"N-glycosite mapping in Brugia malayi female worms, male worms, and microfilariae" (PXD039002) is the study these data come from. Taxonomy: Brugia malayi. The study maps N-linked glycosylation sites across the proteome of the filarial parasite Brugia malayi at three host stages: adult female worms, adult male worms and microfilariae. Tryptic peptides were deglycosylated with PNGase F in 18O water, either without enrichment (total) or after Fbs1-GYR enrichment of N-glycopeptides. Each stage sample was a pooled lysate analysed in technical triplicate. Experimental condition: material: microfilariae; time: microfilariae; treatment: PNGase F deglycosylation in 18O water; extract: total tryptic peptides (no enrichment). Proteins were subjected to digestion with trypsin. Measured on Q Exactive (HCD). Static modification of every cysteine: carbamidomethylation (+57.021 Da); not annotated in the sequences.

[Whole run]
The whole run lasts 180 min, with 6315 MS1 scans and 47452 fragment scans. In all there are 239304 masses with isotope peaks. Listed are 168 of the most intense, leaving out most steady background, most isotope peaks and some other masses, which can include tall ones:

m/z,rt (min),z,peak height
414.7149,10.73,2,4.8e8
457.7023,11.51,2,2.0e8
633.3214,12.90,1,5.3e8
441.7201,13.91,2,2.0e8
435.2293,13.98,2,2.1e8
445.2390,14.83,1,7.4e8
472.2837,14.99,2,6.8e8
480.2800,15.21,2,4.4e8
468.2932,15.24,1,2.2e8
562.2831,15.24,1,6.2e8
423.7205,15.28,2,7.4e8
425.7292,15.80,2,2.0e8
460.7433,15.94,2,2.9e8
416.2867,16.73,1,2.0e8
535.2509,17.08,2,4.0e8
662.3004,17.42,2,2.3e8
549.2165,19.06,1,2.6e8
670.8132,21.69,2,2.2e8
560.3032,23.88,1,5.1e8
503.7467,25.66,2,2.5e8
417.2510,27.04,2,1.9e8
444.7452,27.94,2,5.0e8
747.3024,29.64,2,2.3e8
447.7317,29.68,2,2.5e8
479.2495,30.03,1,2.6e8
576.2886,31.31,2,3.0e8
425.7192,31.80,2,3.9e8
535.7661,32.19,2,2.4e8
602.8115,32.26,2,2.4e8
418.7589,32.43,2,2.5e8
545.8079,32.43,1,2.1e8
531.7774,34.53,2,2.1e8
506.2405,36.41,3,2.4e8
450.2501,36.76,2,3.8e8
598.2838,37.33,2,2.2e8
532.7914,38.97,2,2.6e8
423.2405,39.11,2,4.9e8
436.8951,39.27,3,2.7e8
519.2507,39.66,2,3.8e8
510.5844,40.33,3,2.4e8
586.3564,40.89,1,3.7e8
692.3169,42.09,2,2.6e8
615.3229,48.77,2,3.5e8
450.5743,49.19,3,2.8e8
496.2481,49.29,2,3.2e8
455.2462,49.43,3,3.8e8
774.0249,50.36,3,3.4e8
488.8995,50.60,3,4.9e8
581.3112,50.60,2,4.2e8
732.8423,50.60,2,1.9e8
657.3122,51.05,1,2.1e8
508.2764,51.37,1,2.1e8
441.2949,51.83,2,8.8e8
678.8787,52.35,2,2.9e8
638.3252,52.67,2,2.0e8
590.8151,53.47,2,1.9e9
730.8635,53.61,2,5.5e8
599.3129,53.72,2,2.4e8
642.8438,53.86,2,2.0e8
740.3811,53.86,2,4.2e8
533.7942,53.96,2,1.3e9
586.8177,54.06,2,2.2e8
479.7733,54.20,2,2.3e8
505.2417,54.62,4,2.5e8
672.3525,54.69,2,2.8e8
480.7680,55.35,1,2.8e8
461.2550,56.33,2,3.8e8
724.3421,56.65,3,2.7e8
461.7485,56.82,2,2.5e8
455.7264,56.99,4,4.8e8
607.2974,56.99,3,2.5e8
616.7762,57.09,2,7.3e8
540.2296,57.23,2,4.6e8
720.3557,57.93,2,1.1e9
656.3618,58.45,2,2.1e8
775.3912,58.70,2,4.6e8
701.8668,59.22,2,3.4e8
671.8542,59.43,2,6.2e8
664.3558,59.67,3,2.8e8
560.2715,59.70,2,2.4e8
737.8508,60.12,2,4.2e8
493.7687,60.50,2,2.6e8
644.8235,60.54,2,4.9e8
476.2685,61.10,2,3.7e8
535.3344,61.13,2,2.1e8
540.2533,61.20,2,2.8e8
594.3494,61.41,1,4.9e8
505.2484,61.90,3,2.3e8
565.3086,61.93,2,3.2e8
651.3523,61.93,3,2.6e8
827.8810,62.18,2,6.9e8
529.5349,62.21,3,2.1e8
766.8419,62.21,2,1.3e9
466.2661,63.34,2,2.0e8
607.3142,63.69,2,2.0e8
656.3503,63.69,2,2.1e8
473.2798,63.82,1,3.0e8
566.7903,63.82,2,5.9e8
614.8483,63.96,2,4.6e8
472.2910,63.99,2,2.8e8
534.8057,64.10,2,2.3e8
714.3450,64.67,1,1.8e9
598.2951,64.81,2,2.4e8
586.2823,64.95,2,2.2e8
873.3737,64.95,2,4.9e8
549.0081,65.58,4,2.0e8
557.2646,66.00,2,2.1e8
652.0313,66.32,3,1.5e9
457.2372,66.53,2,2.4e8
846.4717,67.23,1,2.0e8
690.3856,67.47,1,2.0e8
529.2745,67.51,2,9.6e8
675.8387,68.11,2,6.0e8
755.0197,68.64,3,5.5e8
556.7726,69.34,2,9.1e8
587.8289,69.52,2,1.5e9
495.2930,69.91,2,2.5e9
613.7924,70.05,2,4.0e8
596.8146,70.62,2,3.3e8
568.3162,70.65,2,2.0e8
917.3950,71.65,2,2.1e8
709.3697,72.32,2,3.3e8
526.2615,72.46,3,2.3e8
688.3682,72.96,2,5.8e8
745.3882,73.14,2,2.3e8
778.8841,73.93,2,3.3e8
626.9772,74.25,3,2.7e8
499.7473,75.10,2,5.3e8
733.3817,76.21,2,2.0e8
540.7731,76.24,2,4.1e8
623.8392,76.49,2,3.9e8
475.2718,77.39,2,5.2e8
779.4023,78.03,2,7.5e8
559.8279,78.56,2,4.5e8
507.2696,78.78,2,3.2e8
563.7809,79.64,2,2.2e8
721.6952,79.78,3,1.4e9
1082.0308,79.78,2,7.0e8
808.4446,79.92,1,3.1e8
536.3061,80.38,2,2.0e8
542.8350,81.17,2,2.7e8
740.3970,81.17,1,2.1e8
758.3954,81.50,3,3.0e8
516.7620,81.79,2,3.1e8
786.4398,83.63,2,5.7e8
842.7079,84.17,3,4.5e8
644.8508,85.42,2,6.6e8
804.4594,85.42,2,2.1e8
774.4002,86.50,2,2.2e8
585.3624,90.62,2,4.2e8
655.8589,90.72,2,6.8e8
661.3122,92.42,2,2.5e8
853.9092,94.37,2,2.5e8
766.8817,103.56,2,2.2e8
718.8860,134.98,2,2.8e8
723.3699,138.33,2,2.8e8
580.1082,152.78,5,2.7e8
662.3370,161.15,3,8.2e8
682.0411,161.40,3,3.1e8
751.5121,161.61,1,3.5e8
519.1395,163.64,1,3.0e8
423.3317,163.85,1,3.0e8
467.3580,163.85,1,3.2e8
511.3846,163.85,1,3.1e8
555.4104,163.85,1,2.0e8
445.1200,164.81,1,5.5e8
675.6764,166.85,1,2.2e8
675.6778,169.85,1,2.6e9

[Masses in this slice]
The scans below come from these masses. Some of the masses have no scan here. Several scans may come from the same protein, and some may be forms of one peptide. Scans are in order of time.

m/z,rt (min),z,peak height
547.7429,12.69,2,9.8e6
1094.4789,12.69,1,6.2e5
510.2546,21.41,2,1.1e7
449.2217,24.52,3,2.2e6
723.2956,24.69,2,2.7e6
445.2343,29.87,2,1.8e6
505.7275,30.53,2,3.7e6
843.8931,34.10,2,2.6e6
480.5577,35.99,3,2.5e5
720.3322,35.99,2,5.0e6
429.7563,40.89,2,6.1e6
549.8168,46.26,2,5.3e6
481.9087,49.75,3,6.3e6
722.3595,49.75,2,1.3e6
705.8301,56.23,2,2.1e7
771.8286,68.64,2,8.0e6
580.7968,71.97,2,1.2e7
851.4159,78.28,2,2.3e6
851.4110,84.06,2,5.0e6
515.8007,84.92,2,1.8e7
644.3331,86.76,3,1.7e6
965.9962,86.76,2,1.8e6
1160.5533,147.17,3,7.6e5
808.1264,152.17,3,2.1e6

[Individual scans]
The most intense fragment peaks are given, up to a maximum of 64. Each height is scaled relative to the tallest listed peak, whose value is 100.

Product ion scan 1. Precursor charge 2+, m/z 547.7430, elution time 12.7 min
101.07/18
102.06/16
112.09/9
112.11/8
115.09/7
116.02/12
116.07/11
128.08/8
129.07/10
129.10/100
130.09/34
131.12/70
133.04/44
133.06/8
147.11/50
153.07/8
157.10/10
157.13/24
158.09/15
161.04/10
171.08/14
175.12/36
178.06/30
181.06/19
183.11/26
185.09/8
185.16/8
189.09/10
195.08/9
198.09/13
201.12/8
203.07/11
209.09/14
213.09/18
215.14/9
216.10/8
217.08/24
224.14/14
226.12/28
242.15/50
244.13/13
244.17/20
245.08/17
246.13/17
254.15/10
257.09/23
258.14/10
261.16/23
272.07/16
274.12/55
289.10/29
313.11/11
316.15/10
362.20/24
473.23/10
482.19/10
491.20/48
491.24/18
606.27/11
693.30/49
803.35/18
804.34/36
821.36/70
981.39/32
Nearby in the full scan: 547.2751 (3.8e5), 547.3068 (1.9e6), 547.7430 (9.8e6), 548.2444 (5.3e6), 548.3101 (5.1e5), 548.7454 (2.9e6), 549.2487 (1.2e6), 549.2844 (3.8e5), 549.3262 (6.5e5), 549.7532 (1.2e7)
Best match: ICQSDETNK
ID confidence: confident, 99%
Source protein: Bm4830, isoform c (Bm4830, A0A1I9G238)
Explained peaks: imm Q 101.07, imm E 102.06, y(1)-H2O 129.10, y(1)-NH3 130.09, imm C(cam) 133.04, y(1) 147.11, y(2)-NH3 244.13, y(4)²⁺ 246.13, y(2) 261.16, b(2) 274.12, y(3) 362.20, y(4)-H2O 473.23, y(8)-H2O²⁺ 482.19, y(8)²⁺ 491.20, y(4) 491.24, y(5) 606.27, y(6) 693.30, y(7)-H2O 803.35, y(7)-NH3 804.34, y(7) 821.36, y(8) 981.39

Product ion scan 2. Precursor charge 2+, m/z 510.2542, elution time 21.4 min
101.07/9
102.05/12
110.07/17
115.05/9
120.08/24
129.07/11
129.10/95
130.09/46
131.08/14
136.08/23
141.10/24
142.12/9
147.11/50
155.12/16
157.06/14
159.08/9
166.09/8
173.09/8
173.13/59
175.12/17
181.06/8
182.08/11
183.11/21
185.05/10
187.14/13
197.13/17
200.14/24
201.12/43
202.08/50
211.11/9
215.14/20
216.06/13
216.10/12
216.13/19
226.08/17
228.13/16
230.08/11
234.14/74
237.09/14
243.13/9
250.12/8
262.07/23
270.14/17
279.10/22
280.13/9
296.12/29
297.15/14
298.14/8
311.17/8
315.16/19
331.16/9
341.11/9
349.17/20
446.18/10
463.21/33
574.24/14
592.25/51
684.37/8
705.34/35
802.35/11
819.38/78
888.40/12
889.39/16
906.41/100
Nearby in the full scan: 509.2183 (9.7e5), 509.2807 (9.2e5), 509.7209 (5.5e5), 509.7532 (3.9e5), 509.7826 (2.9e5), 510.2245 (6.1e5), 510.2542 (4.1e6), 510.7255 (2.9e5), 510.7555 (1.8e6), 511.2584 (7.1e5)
Best match: ISNLENDSK
ID confidence: confident, 99%
Source protein: BMA-SAX-7, isoform i (Bma-sax-7, A0A1I9G775)
Explained peaks: imm E 102.05, y(1)-H2O 129.10, y(1)-NH3 130.09, y(1) 147.11, a(2) 173.13, b(2)-H2O 183.11, int(NL-CO) 200.14, b(2) 201.12, int(SN) 202.08, int(LE-CO) 215.14, y(2)-H2O 216.13, int(NL) 228.13, int(ND) 230.08, y(2) 234.14, int(LE) 243.13, b(3)-H2O 297.15, b(3)-NH3 298.14, b(3) 315.16, y(3)-H2O 331.16, y(3) 349.17, y(4)-NH3 446.18, y(4) 463.21, y(5)-H2O 574.24, y(5) 592.25, y(6) 705.34, y(7)-NH3 802.35, y(7) 819.38, y(8)-H2O 888.40, y(8)-NH3 889.39, y(8) 906.41

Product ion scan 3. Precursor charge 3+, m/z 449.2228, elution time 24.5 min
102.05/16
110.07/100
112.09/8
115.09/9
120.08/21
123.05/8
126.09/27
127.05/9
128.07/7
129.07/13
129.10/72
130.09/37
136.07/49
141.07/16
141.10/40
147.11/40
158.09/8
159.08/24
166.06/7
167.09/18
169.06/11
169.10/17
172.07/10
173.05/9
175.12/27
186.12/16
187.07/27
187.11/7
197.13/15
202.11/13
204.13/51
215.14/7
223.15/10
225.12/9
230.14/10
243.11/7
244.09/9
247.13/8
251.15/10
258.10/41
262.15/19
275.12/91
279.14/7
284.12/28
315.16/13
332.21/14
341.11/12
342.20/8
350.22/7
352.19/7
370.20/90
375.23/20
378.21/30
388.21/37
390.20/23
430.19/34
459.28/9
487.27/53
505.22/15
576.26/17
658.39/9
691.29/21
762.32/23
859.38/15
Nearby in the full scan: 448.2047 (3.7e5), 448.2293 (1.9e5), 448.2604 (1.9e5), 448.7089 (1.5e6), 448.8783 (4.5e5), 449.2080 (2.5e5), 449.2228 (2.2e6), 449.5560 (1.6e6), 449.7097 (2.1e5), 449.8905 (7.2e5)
Best match: HHIVPADADGEGK
ID confidence: confident, 99%
Source protein: BMA-SAX-7, isoform i (Bma-sax-7, A0A1I9G775)
Explained peaks: imm E 102.05, imm H 110.07, y(1)-H2O 129.10, y(1)-NH3 130.09, int(PA-CO) 141.10, y(1) 147.11, int(AD-CO) 159.08, y(3)²⁺ 167.09, int(PA) 169.10, int(DG) 173.05, y(2)-H2O 186.12, int(AD) 187.07, y(2)-NH3 187.11, int(VP) 197.13, y(2) 204.13, int(HI-CO) 223.15, int(ADG) 244.09, a(2) 247.13, int(HI) 251.15, b(2) 275.12, int(PAD) 284.12, y(3)-H2O 315.16, int(HIV) 350.22, b(3)-H2O 370.20, b(3) 388.21, y(4) 390.20, y(9)²⁺ 430.19, a(4) 459.28, b(4) 487.27, y(5) 505.22, y(6) 576.26, y(7) 691.29, y(8) 762.32, y(9) 859.38

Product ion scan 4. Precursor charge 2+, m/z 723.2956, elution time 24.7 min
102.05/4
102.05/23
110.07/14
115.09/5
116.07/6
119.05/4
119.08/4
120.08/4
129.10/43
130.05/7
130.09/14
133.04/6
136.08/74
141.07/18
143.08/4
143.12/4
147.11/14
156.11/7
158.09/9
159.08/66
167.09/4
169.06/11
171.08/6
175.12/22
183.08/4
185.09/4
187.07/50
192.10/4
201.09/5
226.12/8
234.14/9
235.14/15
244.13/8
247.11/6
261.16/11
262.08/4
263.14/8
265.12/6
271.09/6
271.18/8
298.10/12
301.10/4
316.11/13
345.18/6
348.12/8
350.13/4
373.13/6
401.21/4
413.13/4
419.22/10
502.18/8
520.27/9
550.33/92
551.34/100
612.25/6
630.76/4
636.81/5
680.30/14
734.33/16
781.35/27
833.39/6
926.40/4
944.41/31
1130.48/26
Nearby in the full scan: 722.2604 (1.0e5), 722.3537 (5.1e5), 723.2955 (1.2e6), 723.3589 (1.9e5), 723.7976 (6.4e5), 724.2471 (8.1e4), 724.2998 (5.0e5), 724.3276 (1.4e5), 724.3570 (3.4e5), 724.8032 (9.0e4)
Best match: DAEGEYTCTGTNK
ID confidence: confident, 99%
Source protein: BMA-SAX-7, isoform i (Bma-sax-7, A0A1I9G775)
Explained peaks: imm E 102.05, y(1)-H2O 129.10, y(1)-NH3 130.09, imm C(cam) 133.04, imm Y 136.08, y(1) 147.11, a(2) 159.08, b(2)-H2O 169.06, int(AE-H2O) 183.08, b(2) 187.07, int(AE) 201.09, y(2)-NH3 244.13, int(YT-H2O) 247.11, y(2) 261.16, int(TC) 262.08, int(YT) 265.12, b(3)-H2O 298.10, b(3) 316.11, y(3)-NH3 345.18, int(GEY) 350.13, b(4) 373.13, y(4)-H2O 401.21, y(4) 419.22, b(5) 502.18, y(5) 520.27, y(6) 680.30, y(7) 781.35, y(8)-H2O 926.40, y(8) 944.41, y(10) 1130.48

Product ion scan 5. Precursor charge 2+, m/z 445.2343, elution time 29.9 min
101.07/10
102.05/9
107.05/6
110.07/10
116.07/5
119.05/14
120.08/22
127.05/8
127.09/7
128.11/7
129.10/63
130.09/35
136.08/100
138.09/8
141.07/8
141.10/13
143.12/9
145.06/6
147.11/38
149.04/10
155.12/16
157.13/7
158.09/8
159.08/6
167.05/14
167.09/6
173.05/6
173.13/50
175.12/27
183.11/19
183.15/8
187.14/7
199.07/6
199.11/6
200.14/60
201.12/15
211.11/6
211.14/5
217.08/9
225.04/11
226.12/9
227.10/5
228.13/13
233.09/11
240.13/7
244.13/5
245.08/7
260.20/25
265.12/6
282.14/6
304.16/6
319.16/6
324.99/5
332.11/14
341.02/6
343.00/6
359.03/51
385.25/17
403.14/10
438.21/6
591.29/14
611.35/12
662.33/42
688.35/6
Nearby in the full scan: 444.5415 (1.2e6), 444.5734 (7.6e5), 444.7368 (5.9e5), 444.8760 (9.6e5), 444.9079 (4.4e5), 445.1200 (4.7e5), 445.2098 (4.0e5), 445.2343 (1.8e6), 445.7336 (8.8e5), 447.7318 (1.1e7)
Best match: NLASEDIK
ID confidence: confident, 98%
Source protein: ADP-ribosylation factor-like protein 3 (Bma-arl-3, A0A0H5SBQ8)
Explained peaks: imm E 102.05, y(1)-H2O 129.10, y(1)-NH3 130.09, y(1) 147.11, a(2) 200.14, b(2)-NH3 211.11, b(2) 228.13, y(2) 260.20, b(3)-NH3 282.14, int(SED) 332.11, int(ASED) 403.14, y(5) 591.29, y(6) 662.33

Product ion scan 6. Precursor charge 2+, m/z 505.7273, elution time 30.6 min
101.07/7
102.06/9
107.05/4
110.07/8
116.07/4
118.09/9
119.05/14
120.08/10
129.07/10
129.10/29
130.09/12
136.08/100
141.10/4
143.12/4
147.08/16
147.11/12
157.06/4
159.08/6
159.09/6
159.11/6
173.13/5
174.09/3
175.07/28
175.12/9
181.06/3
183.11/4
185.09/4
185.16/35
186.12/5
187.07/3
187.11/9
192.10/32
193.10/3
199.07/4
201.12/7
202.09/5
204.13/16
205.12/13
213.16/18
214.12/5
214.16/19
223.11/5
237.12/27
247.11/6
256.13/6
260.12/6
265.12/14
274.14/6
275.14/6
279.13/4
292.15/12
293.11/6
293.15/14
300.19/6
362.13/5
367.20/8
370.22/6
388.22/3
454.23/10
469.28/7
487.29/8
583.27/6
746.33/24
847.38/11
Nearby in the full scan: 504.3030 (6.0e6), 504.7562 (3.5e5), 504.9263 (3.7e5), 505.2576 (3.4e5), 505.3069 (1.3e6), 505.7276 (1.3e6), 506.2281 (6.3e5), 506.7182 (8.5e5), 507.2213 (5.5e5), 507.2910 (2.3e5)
Best match: YTYESYGK
ID confidence: confident, 99%
Source protein: BMA-SAX-7, isoform i (Bma-sax-7, A0A1I9G775)
Explained peaks: imm E 102.06, y(1)-H2O 129.10, y(1)-NH3 130.09, imm Y 136.08, y(1) 147.11, y(2)-H2O 186.12, y(2)-NH3 187.11, y(2) 204.13, a(2) 237.12, b(2)-H2O 247.11, b(2) 265.12, y(3) 367.20, y(4) 454.23, y(5) 583.27, y(6) 746.33, y(7) 847.38

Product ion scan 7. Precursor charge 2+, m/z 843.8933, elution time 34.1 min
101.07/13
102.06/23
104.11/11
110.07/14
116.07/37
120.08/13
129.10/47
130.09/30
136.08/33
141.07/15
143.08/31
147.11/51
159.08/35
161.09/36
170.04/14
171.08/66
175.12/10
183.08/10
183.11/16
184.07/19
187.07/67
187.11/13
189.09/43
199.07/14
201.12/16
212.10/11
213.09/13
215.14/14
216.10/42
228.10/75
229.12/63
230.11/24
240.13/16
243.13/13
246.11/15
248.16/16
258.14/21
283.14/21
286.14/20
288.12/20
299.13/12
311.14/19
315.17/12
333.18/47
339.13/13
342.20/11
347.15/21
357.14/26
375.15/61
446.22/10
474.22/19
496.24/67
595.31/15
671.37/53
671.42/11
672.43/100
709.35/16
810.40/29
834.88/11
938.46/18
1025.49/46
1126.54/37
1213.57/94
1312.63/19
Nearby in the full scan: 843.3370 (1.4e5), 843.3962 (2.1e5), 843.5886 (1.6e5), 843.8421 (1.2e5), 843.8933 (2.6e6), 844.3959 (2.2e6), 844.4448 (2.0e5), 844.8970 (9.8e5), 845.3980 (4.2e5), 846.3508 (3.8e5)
Best match: STGEVSTSQTNVYGEK
ID confidence: confident, 99%
Source protein: BMA-SAX-7, isoform i (Bma-sax-7, A0A1I9G775)
Explained peaks: imm Q 101.07, imm E 102.06, y(1)-H2O 129.10, y(1)-NH3 130.09, imm Y 136.08, int(TG-H2O) 141.07, y(1) 147.11, int(TG) 159.08, a(2) 161.09, b(2)-H2O 171.08, int(GE) 187.07, int(VS) 187.11, b(2) 189.09, int(EV-CO) 201.12, int(QT-H2O) 212.10, int(SQ) 216.10, b(3)-H2O 228.10, int(EV) 229.12, int(QT) 230.11, b(3) 246.11, y(2)-H2O 258.14, int(GEV) 286.14, int(TGE) 288.12, y(3)-H2O 315.17, y(3) 333.18, a(4) 347.15, b(4)-H2O 357.14, b(4) 375.15, a(5) 446.22, b(5) 474.22, y(4) 496.24, y(5) 595.31, y(6) 709.35, y(7) 810.40, precursor-H2O²⁺ 834.88, y(8) 938.46, y(9) 1025.49, y(10) 1126.54, y(11) 1213.57, y(12) 1312.63

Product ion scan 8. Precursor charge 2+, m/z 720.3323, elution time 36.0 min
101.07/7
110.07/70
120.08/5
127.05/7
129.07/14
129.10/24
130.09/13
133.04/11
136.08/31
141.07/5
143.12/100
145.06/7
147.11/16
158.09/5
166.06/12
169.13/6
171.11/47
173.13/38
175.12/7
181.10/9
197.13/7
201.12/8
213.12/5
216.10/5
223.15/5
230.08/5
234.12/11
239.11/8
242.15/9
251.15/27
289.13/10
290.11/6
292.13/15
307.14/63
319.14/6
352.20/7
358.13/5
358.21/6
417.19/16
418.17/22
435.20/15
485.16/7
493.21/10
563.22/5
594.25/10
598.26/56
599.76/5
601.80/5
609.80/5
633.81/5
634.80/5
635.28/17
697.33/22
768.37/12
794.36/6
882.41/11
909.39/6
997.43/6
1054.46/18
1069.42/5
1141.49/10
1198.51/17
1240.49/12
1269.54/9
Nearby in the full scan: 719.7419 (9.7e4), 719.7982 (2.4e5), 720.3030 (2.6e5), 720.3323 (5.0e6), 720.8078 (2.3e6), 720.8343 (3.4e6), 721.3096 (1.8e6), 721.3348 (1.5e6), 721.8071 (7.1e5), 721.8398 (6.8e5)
Best match: GIAGSGDNAVYQCK
ID confidence: confident, 99%
Source protein: BMA-SAX-7, isoform i (Bma-sax-7, A0A1I9G775)
Explained peaks: imm Q 101.07, int(GS-H2O) 127.05, int(AG) 129.07, y(1)-H2O 129.10, y(1)-NH3 130.09, imm C(cam) 133.04, imm Y 136.08, a(2) 143.12, int(GS) 145.06, y(1) 147.11, b(2) 171.11, int(AGS) 216.10, int(DN) 230.08, b(3) 242.15, y(2)-H2O 289.13, y(2)-NH3 290.11, int(YQ) 292.13, y(2) 307.14, int(GDNA) 358.13, y(3)-H2O 417.19, y(3)-NH3 418.17, y(3) 435.20, y(4) 598.26, y(11)²⁺ 599.76, y(12)²⁺ 635.28, y(5) 697.33, y(6) 768.37, y(7) 882.41, y(8) 997.43, y(9) 1054.46, y(10) 1141.49, y(11) 1198.51, y(12) 1269.54

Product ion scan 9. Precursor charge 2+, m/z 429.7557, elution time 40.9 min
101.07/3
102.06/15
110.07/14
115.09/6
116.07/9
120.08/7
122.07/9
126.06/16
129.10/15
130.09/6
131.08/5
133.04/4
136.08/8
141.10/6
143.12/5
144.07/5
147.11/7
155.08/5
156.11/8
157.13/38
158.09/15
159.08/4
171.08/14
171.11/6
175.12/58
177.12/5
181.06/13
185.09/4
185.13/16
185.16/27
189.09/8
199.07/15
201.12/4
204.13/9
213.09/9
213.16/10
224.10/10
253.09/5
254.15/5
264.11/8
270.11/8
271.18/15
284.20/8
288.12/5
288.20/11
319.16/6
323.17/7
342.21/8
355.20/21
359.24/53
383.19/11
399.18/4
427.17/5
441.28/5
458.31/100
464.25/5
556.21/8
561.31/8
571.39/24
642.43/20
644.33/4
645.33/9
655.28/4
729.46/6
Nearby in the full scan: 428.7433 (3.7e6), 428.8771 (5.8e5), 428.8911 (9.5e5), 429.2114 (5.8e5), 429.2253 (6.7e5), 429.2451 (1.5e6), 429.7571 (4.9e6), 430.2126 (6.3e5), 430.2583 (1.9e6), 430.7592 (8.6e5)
Best match: ESAIVAIR
ID confidence: confident, 99%
Source protein: BMA-SAX-7, isoform i (Bma-sax-7, A0A1I9G775)
Explained peaks: a(1) 102.06, int(SA-CO) 131.08, int(VA-CO) 143.12, int(AI-CO) 157.13, y(1)-NH3 158.09, int(SA) 159.08, int(VA) 171.11, y(1) 175.12, int(AI) 185.13, int(IV-CO) 185.16, a(2) 189.09, b(2)-H2O 199.07, int(IV) 213.16, b(3)-H2O 270.11, y(2)-NH3 271.18, int(AIV) 284.20, b(3) 288.12, y(2) 288.20, y(3)-NH3 342.21, y(3) 359.24, b(4)-H2O 383.19, y(4)-NH3 441.28, y(4) 458.31, y(5) 571.39, y(6) 642.43, y(7) 729.46

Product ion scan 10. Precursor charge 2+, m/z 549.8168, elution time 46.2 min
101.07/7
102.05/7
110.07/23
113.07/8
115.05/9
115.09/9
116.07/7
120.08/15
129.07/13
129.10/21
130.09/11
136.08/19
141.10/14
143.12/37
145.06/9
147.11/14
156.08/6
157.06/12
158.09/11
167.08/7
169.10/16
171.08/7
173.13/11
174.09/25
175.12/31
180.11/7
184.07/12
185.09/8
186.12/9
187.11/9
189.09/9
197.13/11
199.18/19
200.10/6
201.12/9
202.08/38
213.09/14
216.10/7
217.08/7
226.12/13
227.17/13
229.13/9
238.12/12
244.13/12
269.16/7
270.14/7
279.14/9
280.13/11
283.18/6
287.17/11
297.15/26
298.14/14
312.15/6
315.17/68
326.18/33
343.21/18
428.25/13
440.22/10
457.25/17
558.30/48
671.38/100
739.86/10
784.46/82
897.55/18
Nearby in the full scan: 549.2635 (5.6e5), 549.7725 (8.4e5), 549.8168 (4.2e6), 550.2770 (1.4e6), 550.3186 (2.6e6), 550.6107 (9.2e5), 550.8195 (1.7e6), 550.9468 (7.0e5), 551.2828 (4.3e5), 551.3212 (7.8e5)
Best match: NSLIITNPAR
ID confidence: confident, 99%
Source protein: BMA-SAX-7, isoform i (Bma-sax-7, A0A1I9G775)
Explained peaks: int(PA-CO) 141.10, y(1)-NH3 158.09, int(PA) 169.10, int(SL-CO) 173.13, a(2) 174.09, y(1) 175.12, b(2)-H2O 184.07, int(LI-CO) 199.18, int(SL) 201.12, b(2) 202.08, int(TN) 216.10, int(LI) 227.17, y(2)-NH3 229.13, a(3) 287.17, b(3)-H2O 297.15, b(3)-NH3 298.14, b(3) 315.17, y(3)-NH3 326.18, y(3) 343.21, b(4) 428.25, y(4)-NH3 440.22, y(4) 457.25, y(5) 558.30, y(6) 671.38, y(7) 784.46, y(8) 897.55

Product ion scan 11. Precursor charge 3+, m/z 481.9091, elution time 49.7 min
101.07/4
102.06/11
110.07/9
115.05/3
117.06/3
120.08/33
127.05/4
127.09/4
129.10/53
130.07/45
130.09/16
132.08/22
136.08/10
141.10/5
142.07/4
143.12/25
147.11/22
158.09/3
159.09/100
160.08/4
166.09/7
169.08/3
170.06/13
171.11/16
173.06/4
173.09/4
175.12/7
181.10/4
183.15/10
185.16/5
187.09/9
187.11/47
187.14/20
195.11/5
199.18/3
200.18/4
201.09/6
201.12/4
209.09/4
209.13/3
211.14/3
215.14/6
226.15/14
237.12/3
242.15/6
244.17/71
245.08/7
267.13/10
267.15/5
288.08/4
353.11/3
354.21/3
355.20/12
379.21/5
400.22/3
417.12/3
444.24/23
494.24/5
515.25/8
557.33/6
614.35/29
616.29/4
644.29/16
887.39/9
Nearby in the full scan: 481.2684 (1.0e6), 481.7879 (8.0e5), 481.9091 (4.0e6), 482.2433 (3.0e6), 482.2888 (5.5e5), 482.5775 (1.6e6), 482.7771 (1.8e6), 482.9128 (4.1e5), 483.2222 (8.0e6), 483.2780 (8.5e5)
Best match: KVGDDEWGIAEPK
ID confidence: confident, 99%
Source protein: BMA-SAX-7, isoform i (Bma-sax-7, A0A1I9G775)
Explained peaks: imm E 102.06, y(1)-H2O 129.10, y(1)-NH3 130.09, int(GI-CO) 143.12, y(1) 147.11, imm W 159.09, int(GI) 171.11, int(GD) 173.06, int(AE-CO) 173.09, y(3)²⁺ 187.11, a(2) 200.18, int(AE) 201.09, b(2)-NH3 211.14, y(2)-H2O 226.15, int(GIA) 242.15, y(2) 244.17, int(DE) 245.08, int(GDD) 288.08, y(3)-H2O 355.20, b(4) 400.22, int(GDDE) 417.12, y(4) 444.24, b(5) 515.25, y(5) 557.33, y(6) 614.35, a(6) 616.29, b(6) 644.29, b(8) 887.39

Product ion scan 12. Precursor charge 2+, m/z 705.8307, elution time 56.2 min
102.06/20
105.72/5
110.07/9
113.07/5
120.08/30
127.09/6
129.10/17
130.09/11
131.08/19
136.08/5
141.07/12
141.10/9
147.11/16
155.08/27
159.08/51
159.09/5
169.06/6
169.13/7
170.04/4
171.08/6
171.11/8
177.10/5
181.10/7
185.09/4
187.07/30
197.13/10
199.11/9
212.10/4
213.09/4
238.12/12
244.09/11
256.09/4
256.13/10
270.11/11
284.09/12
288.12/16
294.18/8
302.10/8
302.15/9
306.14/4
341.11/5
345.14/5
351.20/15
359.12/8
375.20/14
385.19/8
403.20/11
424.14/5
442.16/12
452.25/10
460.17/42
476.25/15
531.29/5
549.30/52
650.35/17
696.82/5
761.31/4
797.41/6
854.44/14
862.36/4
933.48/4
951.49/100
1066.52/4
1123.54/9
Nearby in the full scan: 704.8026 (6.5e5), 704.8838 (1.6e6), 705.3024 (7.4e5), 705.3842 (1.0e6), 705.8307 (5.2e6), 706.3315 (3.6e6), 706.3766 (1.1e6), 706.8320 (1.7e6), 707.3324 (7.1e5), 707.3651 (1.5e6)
Best match: TGEGDPGFTPTGFK
ID confidence: confident, 99%
Source protein: BMA-SAX-7, isoform i (Bma-sax-7, A0A1I9G775)
Explained peaks: imm E 102.06, imm F 120.08, int(PG-CO) 127.09, y(1)-H2O 129.10, y(1)-NH3 130.09, a(2) 131.08, b(2)-H2O 141.07, y(1) 147.11, int(PG) 155.08, b(2) 159.08, int(GE-H2O) 169.06, int(TP-CO) 171.11, int(TP-H2O) 181.10, int(DP-CO) 185.09, int(GE) 187.07, int(TP) 199.11, int(DP) 213.09, int(PTG-H2O) 238.12, int(GEG) 244.09, int(PTG) 256.13, b(3)-H2O 270.11, int(EGD-H2O) 284.09, b(3) 288.12, y(2) 294.18, int(EGD) 302.10, int(PGF) 302.15, int(GFT) 306.14, b(4) 345.14, y(3) 351.20, int(GEGD) 359.12, int(PGFT) 403.20, b(5)-H2O 442.16, y(4) 452.25, b(5) 460.17, y(9)²⁺ 476.25, y(5)-H2O 531.29, y(5) 549.30, y(6) 650.35, precursor-H2O²⁺ 696.82, b(8) 761.31, y(7) 797.41, y(8) 854.44, b(9) 862.36, y(9)-H2O 933.48, y(9) 951.49, y(10) 1066.52, y(11) 1123.54

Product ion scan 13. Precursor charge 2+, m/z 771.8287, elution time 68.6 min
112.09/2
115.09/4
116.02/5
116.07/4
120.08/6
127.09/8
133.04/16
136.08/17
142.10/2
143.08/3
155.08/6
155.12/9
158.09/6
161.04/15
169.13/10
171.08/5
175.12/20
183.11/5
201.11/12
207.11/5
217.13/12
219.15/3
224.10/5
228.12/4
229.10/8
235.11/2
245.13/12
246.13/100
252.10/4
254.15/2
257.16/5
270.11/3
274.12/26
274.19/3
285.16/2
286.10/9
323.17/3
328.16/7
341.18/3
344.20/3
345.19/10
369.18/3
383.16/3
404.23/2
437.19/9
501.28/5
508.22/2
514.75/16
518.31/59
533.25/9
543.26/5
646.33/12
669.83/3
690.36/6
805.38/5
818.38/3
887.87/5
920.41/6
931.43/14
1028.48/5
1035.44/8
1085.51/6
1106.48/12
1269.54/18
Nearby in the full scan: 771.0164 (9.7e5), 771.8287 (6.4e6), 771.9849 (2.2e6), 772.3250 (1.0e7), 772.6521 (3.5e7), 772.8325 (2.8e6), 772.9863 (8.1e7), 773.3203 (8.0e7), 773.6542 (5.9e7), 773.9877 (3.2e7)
Best match: CIYADDDGDPFVR
ID confidence: confident, 99%
Source protein: Bm4830, isoform c (Bm4830, A0A1I9G238)
Explained peaks: imm R-NH3 112.09, imm F 120.08, a(1) 133.04, imm Y 136.08, y(1)-NH3 158.09, y(1) 175.12, int(YA-CO) 207.11, int(PF-CO) 217.13, int(YA) 235.11, int(PF) 245.13, a(2) 246.13, y(2)-NH3 257.16, int(GDP) 270.11, b(2) 274.12, y(2) 274.19, int(PFV) 344.20, y(3)-NH3 404.23, b(3) 437.19, y(4)-NH3 501.28, b(4) 508.22, y(4) 518.31, y(6) 690.36, y(7) 805.38, y(8) 920.41, y(9) 1035.44, y(10) 1106.48, y(11) 1269.54

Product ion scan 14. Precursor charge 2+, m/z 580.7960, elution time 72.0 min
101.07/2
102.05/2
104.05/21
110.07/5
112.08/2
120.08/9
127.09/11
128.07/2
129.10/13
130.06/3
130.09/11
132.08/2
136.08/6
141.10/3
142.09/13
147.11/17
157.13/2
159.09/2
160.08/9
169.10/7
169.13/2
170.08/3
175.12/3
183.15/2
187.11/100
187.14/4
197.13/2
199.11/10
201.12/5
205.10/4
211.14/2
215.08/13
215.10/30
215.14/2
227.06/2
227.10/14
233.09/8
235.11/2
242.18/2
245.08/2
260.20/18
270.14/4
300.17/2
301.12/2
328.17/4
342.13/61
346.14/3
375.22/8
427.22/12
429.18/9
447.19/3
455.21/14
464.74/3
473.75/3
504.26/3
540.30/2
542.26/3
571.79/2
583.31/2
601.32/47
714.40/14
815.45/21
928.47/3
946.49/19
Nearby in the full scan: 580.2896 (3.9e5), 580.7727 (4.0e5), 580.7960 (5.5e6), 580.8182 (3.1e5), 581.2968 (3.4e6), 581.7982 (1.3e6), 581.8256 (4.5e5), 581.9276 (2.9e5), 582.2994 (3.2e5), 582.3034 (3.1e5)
Best match: DVMTLPEDIK
ID confidence: confident, 99%
Source protein: BMA-SAX-7, isoform i (Bma-sax-7, A0A1I9G775)
Explained peaks: imm E 102.05, imm M 104.05, y(1)-H2O 129.10, y(1)-NH3 130.09, y(1) 147.11, int(LP-CO) 183.15, a(2) 187.11, int(TL-CO) 187.14, int(TL-H2O) 197.13, int(PE-CO) 199.11, int(MT-CO) 205.10, int(LP) 211.14, int(MT-H2O) 215.08, b(2) 215.10, int(TL) 215.14, int(ED-H2O) 227.06, int(PE) 227.10, int(MT) 233.09, y(2)-H2O 242.18, int(ED) 245.08, y(2) 260.20, int(PED) 342.13, b(3) 346.14, y(3) 375.22, b(4)-H2O 429.18, b(4) 447.19, int(LPED) 455.21, y(8)-H2O²⁺ 464.74, y(8)²⁺ 473.75, y(4) 504.26, b(5)-H2O 542.26, precursor-H2O²⁺ 571.79, y(5)-H2O 583.31, y(5) 601.32, y(6) 714.40, y(7) 815.45, y(8)-H2O 928.47, y(8) 946.49

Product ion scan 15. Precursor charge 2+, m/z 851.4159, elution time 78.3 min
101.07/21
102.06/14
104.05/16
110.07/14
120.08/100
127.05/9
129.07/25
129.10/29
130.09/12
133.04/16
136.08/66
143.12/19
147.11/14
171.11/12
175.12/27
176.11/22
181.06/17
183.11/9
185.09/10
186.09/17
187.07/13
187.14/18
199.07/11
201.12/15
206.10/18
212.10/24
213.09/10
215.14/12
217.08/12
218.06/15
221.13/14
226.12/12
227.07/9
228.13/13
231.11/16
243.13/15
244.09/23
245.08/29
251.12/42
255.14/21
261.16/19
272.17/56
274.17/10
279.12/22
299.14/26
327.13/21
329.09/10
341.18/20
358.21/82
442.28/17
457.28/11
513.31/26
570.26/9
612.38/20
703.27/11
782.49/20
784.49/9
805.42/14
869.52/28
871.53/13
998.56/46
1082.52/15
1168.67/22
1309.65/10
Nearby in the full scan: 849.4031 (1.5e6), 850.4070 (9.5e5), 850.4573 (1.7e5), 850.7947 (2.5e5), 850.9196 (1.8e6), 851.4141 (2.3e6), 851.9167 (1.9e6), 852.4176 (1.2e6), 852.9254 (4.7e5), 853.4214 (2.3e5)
Best match: GADECGIESGIVAGIPR picked at isotope +1
ID confidence: fairly confident, 90%
Explained peaks: a(2) 101.07, imm E 102.06, b(2) 129.07, imm C(cam) 133.04, y(1) 175.12, int(VAG) 228.13, b(3) 244.09, y(2)-NH3 255.14, y(2) 272.17, y(4) 442.28, y(5) 513.31, y(6) 612.38, b(7) 703.27, y(8) 782.49, y(9) 869.52, y(10) 998.56, y(12) 1168.67

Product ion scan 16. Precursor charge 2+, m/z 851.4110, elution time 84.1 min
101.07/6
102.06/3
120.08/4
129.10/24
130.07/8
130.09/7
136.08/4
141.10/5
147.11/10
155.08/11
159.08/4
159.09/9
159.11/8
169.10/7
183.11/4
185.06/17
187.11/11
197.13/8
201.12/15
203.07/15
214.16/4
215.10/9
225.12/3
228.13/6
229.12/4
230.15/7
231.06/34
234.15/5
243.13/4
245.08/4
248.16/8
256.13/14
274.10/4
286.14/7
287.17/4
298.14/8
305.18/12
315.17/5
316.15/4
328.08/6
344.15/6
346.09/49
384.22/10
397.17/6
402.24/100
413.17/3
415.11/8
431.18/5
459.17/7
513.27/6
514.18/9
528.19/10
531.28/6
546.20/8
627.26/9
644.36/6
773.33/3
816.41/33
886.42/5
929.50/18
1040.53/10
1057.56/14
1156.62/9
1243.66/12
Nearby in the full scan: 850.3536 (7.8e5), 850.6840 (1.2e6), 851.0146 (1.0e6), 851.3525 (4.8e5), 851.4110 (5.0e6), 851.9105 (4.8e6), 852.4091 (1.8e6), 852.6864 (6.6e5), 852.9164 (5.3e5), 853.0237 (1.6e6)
Best match: DDDLSVQIGDLEPGTK
ID confidence: confident, 99%
Source protein: BMA-SAX-7, isoform i (Bma-sax-7, A0A1I9G775)
Explained peaks: imm Q 101.07, imm E 102.06, y(1)-H2O 129.10, y(1)-NH3 130.09, y(1) 147.11, int(PG) 155.08, int(GT) 159.08, int(SV-CO) 159.11, int(SV-H2O) 169.10, int(LS-H2O) 183.11, int(SV) 187.11, int(LS) 201.12, a(2) 203.07, int(LE-H2O) 225.12, int(VQ) 228.13, int(DL) 229.12, y(2)-H2O 230.15, b(2) 231.06, int(LE) 243.13, y(2) 248.16, int(PGT) 256.13, int(IGD) 286.14, y(3)-H2O 287.17, int(DLS-H2O) 298.14, y(3) 305.18, int(SVQ) 315.17, int(DLS) 316.15, b(3)-H2O 328.08, int(DDL) 344.15, b(3) 346.09, y(4)-H2O 384.22, y(4) 402.24, a(4) 431.18, b(4) 459.17, y(5)-H2O 513.27, b(5)-H2O 528.19, y(5) 531.28, b(5) 546.20, b(6)-H2O 627.26, y(6) 644.36, b(7) 773.33, y(8) 816.41, b(8) 886.42, y(9) 929.50, y(10)-NH3 1040.53, y(10) 1057.56, y(11) 1156.62, y(12) 1243.66

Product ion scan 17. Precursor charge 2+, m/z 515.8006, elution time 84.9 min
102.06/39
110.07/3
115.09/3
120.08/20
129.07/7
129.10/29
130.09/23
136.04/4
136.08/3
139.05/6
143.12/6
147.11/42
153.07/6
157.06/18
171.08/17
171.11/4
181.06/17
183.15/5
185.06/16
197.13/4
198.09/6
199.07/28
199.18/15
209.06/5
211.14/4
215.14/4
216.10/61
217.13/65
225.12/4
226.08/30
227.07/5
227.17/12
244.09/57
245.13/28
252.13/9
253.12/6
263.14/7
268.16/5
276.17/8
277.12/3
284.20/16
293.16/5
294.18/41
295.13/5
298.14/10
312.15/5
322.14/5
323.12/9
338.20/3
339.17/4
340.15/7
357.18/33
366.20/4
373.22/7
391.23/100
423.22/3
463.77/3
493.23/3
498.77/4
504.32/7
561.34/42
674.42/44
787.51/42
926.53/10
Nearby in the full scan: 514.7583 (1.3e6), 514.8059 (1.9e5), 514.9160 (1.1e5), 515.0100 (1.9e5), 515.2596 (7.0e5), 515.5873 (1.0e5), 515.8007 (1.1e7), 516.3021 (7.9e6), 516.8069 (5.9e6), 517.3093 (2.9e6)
Best match: NELLGLPFK
ID confidence: confident, 99%
Source protein: Bm4830, isoform c (Bm4830, A0A1I9G238)
Explained peaks: imm E 102.06, imm F 120.08, y(1)-H2O 129.10, y(1)-NH3 130.09, int(LG-CO) 143.12, y(1) 147.11, int(LG) 171.11, int(LP-CO) 183.15, int(LL-CO) 199.18, int(LP) 211.14, a(2) 216.10, int(PF-CO) 217.13, b(2)-H2O 226.08, b(2)-NH3 227.07, int(LL) 227.17, b(2) 244.09, int(PF) 245.13, int(GLP) 268.16, y(2)-H2O 276.17, int(LLG) 284.20, y(2) 294.18, b(3)-H2O 339.17, b(3)-NH3 340.15, b(3) 357.18, y(3)-H2O 373.22, y(3) 391.23, y(4) 504.32, y(5) 561.34, y(6) 674.42, y(7) 787.51

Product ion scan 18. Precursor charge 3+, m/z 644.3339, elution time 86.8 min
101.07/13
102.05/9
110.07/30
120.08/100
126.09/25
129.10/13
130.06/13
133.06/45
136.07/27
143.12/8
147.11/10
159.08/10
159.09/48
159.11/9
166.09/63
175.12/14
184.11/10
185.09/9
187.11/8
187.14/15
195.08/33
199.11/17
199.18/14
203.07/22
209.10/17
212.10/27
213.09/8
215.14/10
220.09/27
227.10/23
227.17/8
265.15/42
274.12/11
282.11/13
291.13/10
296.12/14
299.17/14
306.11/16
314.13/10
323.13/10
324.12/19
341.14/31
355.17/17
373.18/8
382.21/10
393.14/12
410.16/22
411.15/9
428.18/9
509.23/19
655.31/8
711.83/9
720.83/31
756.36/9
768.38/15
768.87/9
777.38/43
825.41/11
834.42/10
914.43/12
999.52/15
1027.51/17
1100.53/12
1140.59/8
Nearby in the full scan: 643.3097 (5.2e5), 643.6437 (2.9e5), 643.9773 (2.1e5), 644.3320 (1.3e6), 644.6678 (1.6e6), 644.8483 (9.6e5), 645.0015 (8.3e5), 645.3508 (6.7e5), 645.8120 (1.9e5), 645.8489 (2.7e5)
Best match: NPESVSATGTRPENLIVF
ID confidence: fairly confident, 90%
Source protein: BMA-SAX-7, isoform i (Bma-sax-7, A0A1I9G775)
Explained peaks: imm E 102.05, imm F 120.08, int(SA) 159.08, int(SV-CO) 159.11, y(1) 166.09, a(2) 184.11, int(SV) 187.11, b(2)-NH3 195.08, int(PE-CO) 199.11, int(LI-CO) 199.18, b(2) 212.10, int(PE) 227.10, int(LI) 227.17, y(2) 265.15, int(PES-H2O) 296.12, int(PES) 314.13, b(3)-H2O 323.13, b(3)-NH3 324.12, b(3) 341.14, b(4)-H2O 410.16, b(4)-NH3 411.15, b(4) 428.18, b(5)-H2O 509.23, b(14)-H2O²⁺ 711.83, b(14)²⁺ 720.83, b(15)-H2O²⁺ 768.38, b(15)-NH3²⁺ 768.87, b(15)²⁺ 777.38, b(16)-NH3²⁺ 825.41, b(11) 1100.53

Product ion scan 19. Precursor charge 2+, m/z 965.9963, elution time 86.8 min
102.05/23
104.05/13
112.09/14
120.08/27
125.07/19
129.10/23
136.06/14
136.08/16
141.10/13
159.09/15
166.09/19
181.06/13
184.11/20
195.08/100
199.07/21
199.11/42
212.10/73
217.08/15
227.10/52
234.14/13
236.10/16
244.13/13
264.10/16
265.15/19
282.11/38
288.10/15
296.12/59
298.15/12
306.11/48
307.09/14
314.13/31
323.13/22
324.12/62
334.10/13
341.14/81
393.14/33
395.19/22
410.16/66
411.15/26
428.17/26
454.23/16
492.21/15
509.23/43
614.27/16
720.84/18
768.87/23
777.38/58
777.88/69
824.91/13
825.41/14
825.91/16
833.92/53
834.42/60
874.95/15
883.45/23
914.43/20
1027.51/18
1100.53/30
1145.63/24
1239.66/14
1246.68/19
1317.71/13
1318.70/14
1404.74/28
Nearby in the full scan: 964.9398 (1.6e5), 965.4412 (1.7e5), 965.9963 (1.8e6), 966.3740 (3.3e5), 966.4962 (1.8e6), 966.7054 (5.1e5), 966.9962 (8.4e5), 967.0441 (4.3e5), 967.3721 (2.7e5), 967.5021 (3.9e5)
Same neutral mass as scan 18, at another charge and at about the same time. The peaks in common include scan 18's b(2), b(3), b(4), b(11), b(14)²⁺, b(15)²⁺, y(1) and y(2).
Best match: NPESVSATGTRPENLIVF
ID confidence: confident, 99%
Source protein: BMA-SAX-7, isoform i (Bma-sax-7, A0A1I9G775)
Explained peaks: imm E 102.05, imm R-NH3 112.09, imm F 120.08, y(1) 166.09, a(2) 184.11, b(2)-NH3 195.08, int(ES-H2O) 199.07, int(PE-CO) 199.11, b(2) 212.10, int(ES) 217.08, int(PE) 227.10, y(2) 265.15, int(PES-H2O) 296.12, int(PES) 314.13, b(3)-H2O 323.13, b(3)-NH3 324.12, b(3) 341.14, b(4)-H2O 410.16, b(4)-NH3 411.15, b(4) 428.17, int(PENL) 454.23, b(5)-H2O 509.23, b(6) 614.27, b(14)²⁺ 720.84, b(15)-NH3²⁺ 768.87, b(15)²⁺ 777.38, b(15)²⁺ 13C 777.88, b(16)-H2O²⁺ 824.91, b(16)-NH3²⁺ 825.41, b(16)-NH3²⁺ 13C 825.91, b(16)²⁺ 833.92, b(16)²⁺ 13C 834.42, b(17)-NH3²⁺ 874.95, b(17)²⁺ 883.45, b(11) 1100.53, y(10) 1145.63, y(11) 1246.68, y(12) 1317.71, y(12) 13C 1318.70, y(13) 1404.74

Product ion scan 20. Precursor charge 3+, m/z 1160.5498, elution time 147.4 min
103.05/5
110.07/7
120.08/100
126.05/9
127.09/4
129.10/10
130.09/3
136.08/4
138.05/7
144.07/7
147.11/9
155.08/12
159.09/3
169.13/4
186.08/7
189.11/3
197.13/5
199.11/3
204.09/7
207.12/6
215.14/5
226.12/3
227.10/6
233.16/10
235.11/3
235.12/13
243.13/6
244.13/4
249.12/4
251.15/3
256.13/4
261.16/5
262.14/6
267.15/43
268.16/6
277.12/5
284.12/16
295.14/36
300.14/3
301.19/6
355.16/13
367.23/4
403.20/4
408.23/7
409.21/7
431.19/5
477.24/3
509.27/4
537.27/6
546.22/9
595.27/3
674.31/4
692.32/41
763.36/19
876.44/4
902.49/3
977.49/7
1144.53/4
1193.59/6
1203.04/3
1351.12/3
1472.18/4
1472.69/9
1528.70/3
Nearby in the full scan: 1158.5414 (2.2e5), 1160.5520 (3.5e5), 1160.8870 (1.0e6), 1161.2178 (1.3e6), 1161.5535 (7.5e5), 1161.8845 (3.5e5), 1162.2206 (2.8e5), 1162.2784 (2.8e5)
Best match: FFLEPEQPHLEESGVGDDFIN(deam)VTLAPGEFDK picked at isotope +2
ID confidence: tentative, 50%
Not ruled out: FFLEPEQ(deam)PHLEESGVGDDFINVTLAPGEFDK picked at isotope +2 - doubtful, 35%
Source protein: BMA-SAX-7, isoform i (Bma-sax-7, A0A1I9G775)
Explained peaks, taking the likeliest candidate: imm H 110.07, imm F 120.08, int(PG-CO) 127.09, y(1)-H2O 129.10, y(1)-NH3 130.09, y(1) 147.11, int(PG) 155.08, int(TL-H2O) 197.13, int(EP-CO) 199.11, int(PH-CO) 207.12, int(TL) 215.14, int(QP) 226.12, int(EP) 227.10, int(FL-CO) 233.16, int(PH) 235.12, int(LE) 243.13, y(2)-H2O 244.13, int(EF-CO) 249.12, int(HL) 251.15, int(FL) 261.16, y(2) 262.14, a(2) 267.15, int(EF) 277.12, int(PGE) 284.12, b(2) 295.14, int(PEQ) 355.16, b(3) 408.23, y(3) 409.21, int(PGEF) 431.19, int(PHLE) 477.24, a(4) 509.27, b(4) 537.27, int(PGEFD) 546.22, y(5) 595.27, y(6)-H2O 674.31, y(6) 692.32, b(6) 763.36, y(8) 876.44, y(9) 977.49

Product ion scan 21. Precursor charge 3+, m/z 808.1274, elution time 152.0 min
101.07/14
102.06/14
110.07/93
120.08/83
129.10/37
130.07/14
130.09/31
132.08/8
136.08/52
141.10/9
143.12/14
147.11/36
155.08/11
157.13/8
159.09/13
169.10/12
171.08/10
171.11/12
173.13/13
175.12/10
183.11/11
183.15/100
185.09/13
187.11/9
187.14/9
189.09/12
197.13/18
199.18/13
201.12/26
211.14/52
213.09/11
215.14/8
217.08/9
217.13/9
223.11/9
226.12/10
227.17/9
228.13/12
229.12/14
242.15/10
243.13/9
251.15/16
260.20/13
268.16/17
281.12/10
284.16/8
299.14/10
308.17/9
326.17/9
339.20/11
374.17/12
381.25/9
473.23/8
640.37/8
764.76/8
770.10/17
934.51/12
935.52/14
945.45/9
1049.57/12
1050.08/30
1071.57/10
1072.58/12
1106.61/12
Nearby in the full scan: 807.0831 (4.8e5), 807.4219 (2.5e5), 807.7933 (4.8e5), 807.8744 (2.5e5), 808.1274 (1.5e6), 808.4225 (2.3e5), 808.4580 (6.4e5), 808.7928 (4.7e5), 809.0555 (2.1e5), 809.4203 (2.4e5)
Best match: LPIGATSILIEELHSTTNSLAIK picked at isotope +1
ID confidence: fairly confident, 90%
Source protein: Papilin (Bma-mig-6, A0A4E9FM26)
Explained peaks: imm E 102.06, imm H 110.07, y(1)-H2O 129.10, y(1)-NH3 130.09, y(1) 147.11, a(2) 183.15, b(2) 211.14, int(IGA) 242.15, y(2) 260.20, int(PIG) 268.16, int(PIGA) 339.20, b(4) 381.25, b(7) 640.37, y(22)³⁺ 770.10, y(9) 934.51, y(9) 13C 935.52, y(20)²⁺ 1049.57, y(20)²⁺ 13C 1050.08, y(10) 1071.57, b(21)-H2O²⁺ 1072.58

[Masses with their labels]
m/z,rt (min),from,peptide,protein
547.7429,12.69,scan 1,ICQSDETNK,"Bm4830, isoform c (A0A1I9G238)"
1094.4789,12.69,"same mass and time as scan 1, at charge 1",ICQSDETNK,"Bm4830, isoform c (A0A1I9G238)"
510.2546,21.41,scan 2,ISNLENDSK,Bma-sax-7
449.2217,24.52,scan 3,HHIVPADADGEGK,Bma-sax-7
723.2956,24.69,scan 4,DAEGEYTCTGTNK,Bma-sax-7
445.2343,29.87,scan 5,NLASEDIK,Bma-arl-3
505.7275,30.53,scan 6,YTYESYGK,Bma-sax-7
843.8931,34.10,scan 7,STGEVSTSQTNVYGEK,Bma-sax-7
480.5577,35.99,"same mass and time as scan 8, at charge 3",GIAGSGDNAVYQCK,Bma-sax-7
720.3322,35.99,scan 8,GIAGSGDNAVYQCK,Bma-sax-7
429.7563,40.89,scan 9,ESAIVAIR,Bma-sax-7
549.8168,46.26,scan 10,NSLIITNPAR,Bma-sax-7
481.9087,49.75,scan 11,KVGDDEWGIAEPK,Bma-sax-7
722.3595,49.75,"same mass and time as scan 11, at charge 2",KVGDDEWGIAEPK,Bma-sax-7
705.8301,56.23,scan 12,TGEGDPGFTPTGFK,Bma-sax-7
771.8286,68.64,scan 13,CIYADDDGDPFVR,"Bm4830, isoform c (A0A1I9G238)"
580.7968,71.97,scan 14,DVMTLPEDIK,Bma-sax-7
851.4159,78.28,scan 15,GADECGIESGIVAGIPR picked at isotope +1,-
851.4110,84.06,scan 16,DDDLSVQIGDLEPGTK,Bma-sax-7
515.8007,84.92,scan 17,NELLGLPFK,"Bm4830, isoform c (A0A1I9G238)"
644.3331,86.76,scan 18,NPESVSATGTRPENLIVF,Bma-sax-7
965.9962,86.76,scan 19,NPESVSATGTRPENLIVF,Bma-sax-7
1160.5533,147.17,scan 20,FFLEPEQPHLEESGVGDDFIN(deam)VTLAPGEFDK picked at isotope +2 (uncertain),Bma-sax-7
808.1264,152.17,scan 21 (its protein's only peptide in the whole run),LPIGATSILIEELHSTTNSLAIK picked at isotope +1,Bma-mig-6 (rests on one peptide)

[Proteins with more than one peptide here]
- Scans 1, 13 and 17: 3 peptides of Bm4830, isoform c (Bm4830, A0A1I9G238). These scans cover residues 218-226, 329-341 and 373-381 of its 520 residues.
- Scans 2, 3, 4, 6, 7, 8, 9, 10, 11, 12, 14, 16, 18, 19 and 20: 14 peptides of BMA-SAX-7, isoform i (Bma-sax-7, A0A1I9G775). These scans cover residues 155-162, 265-278, 342-354, 363-375, 450-459, 608-625, 704-717, 780-795, 864-871, 918-926, 946-986 and 1002-1030 of its 1192 residues.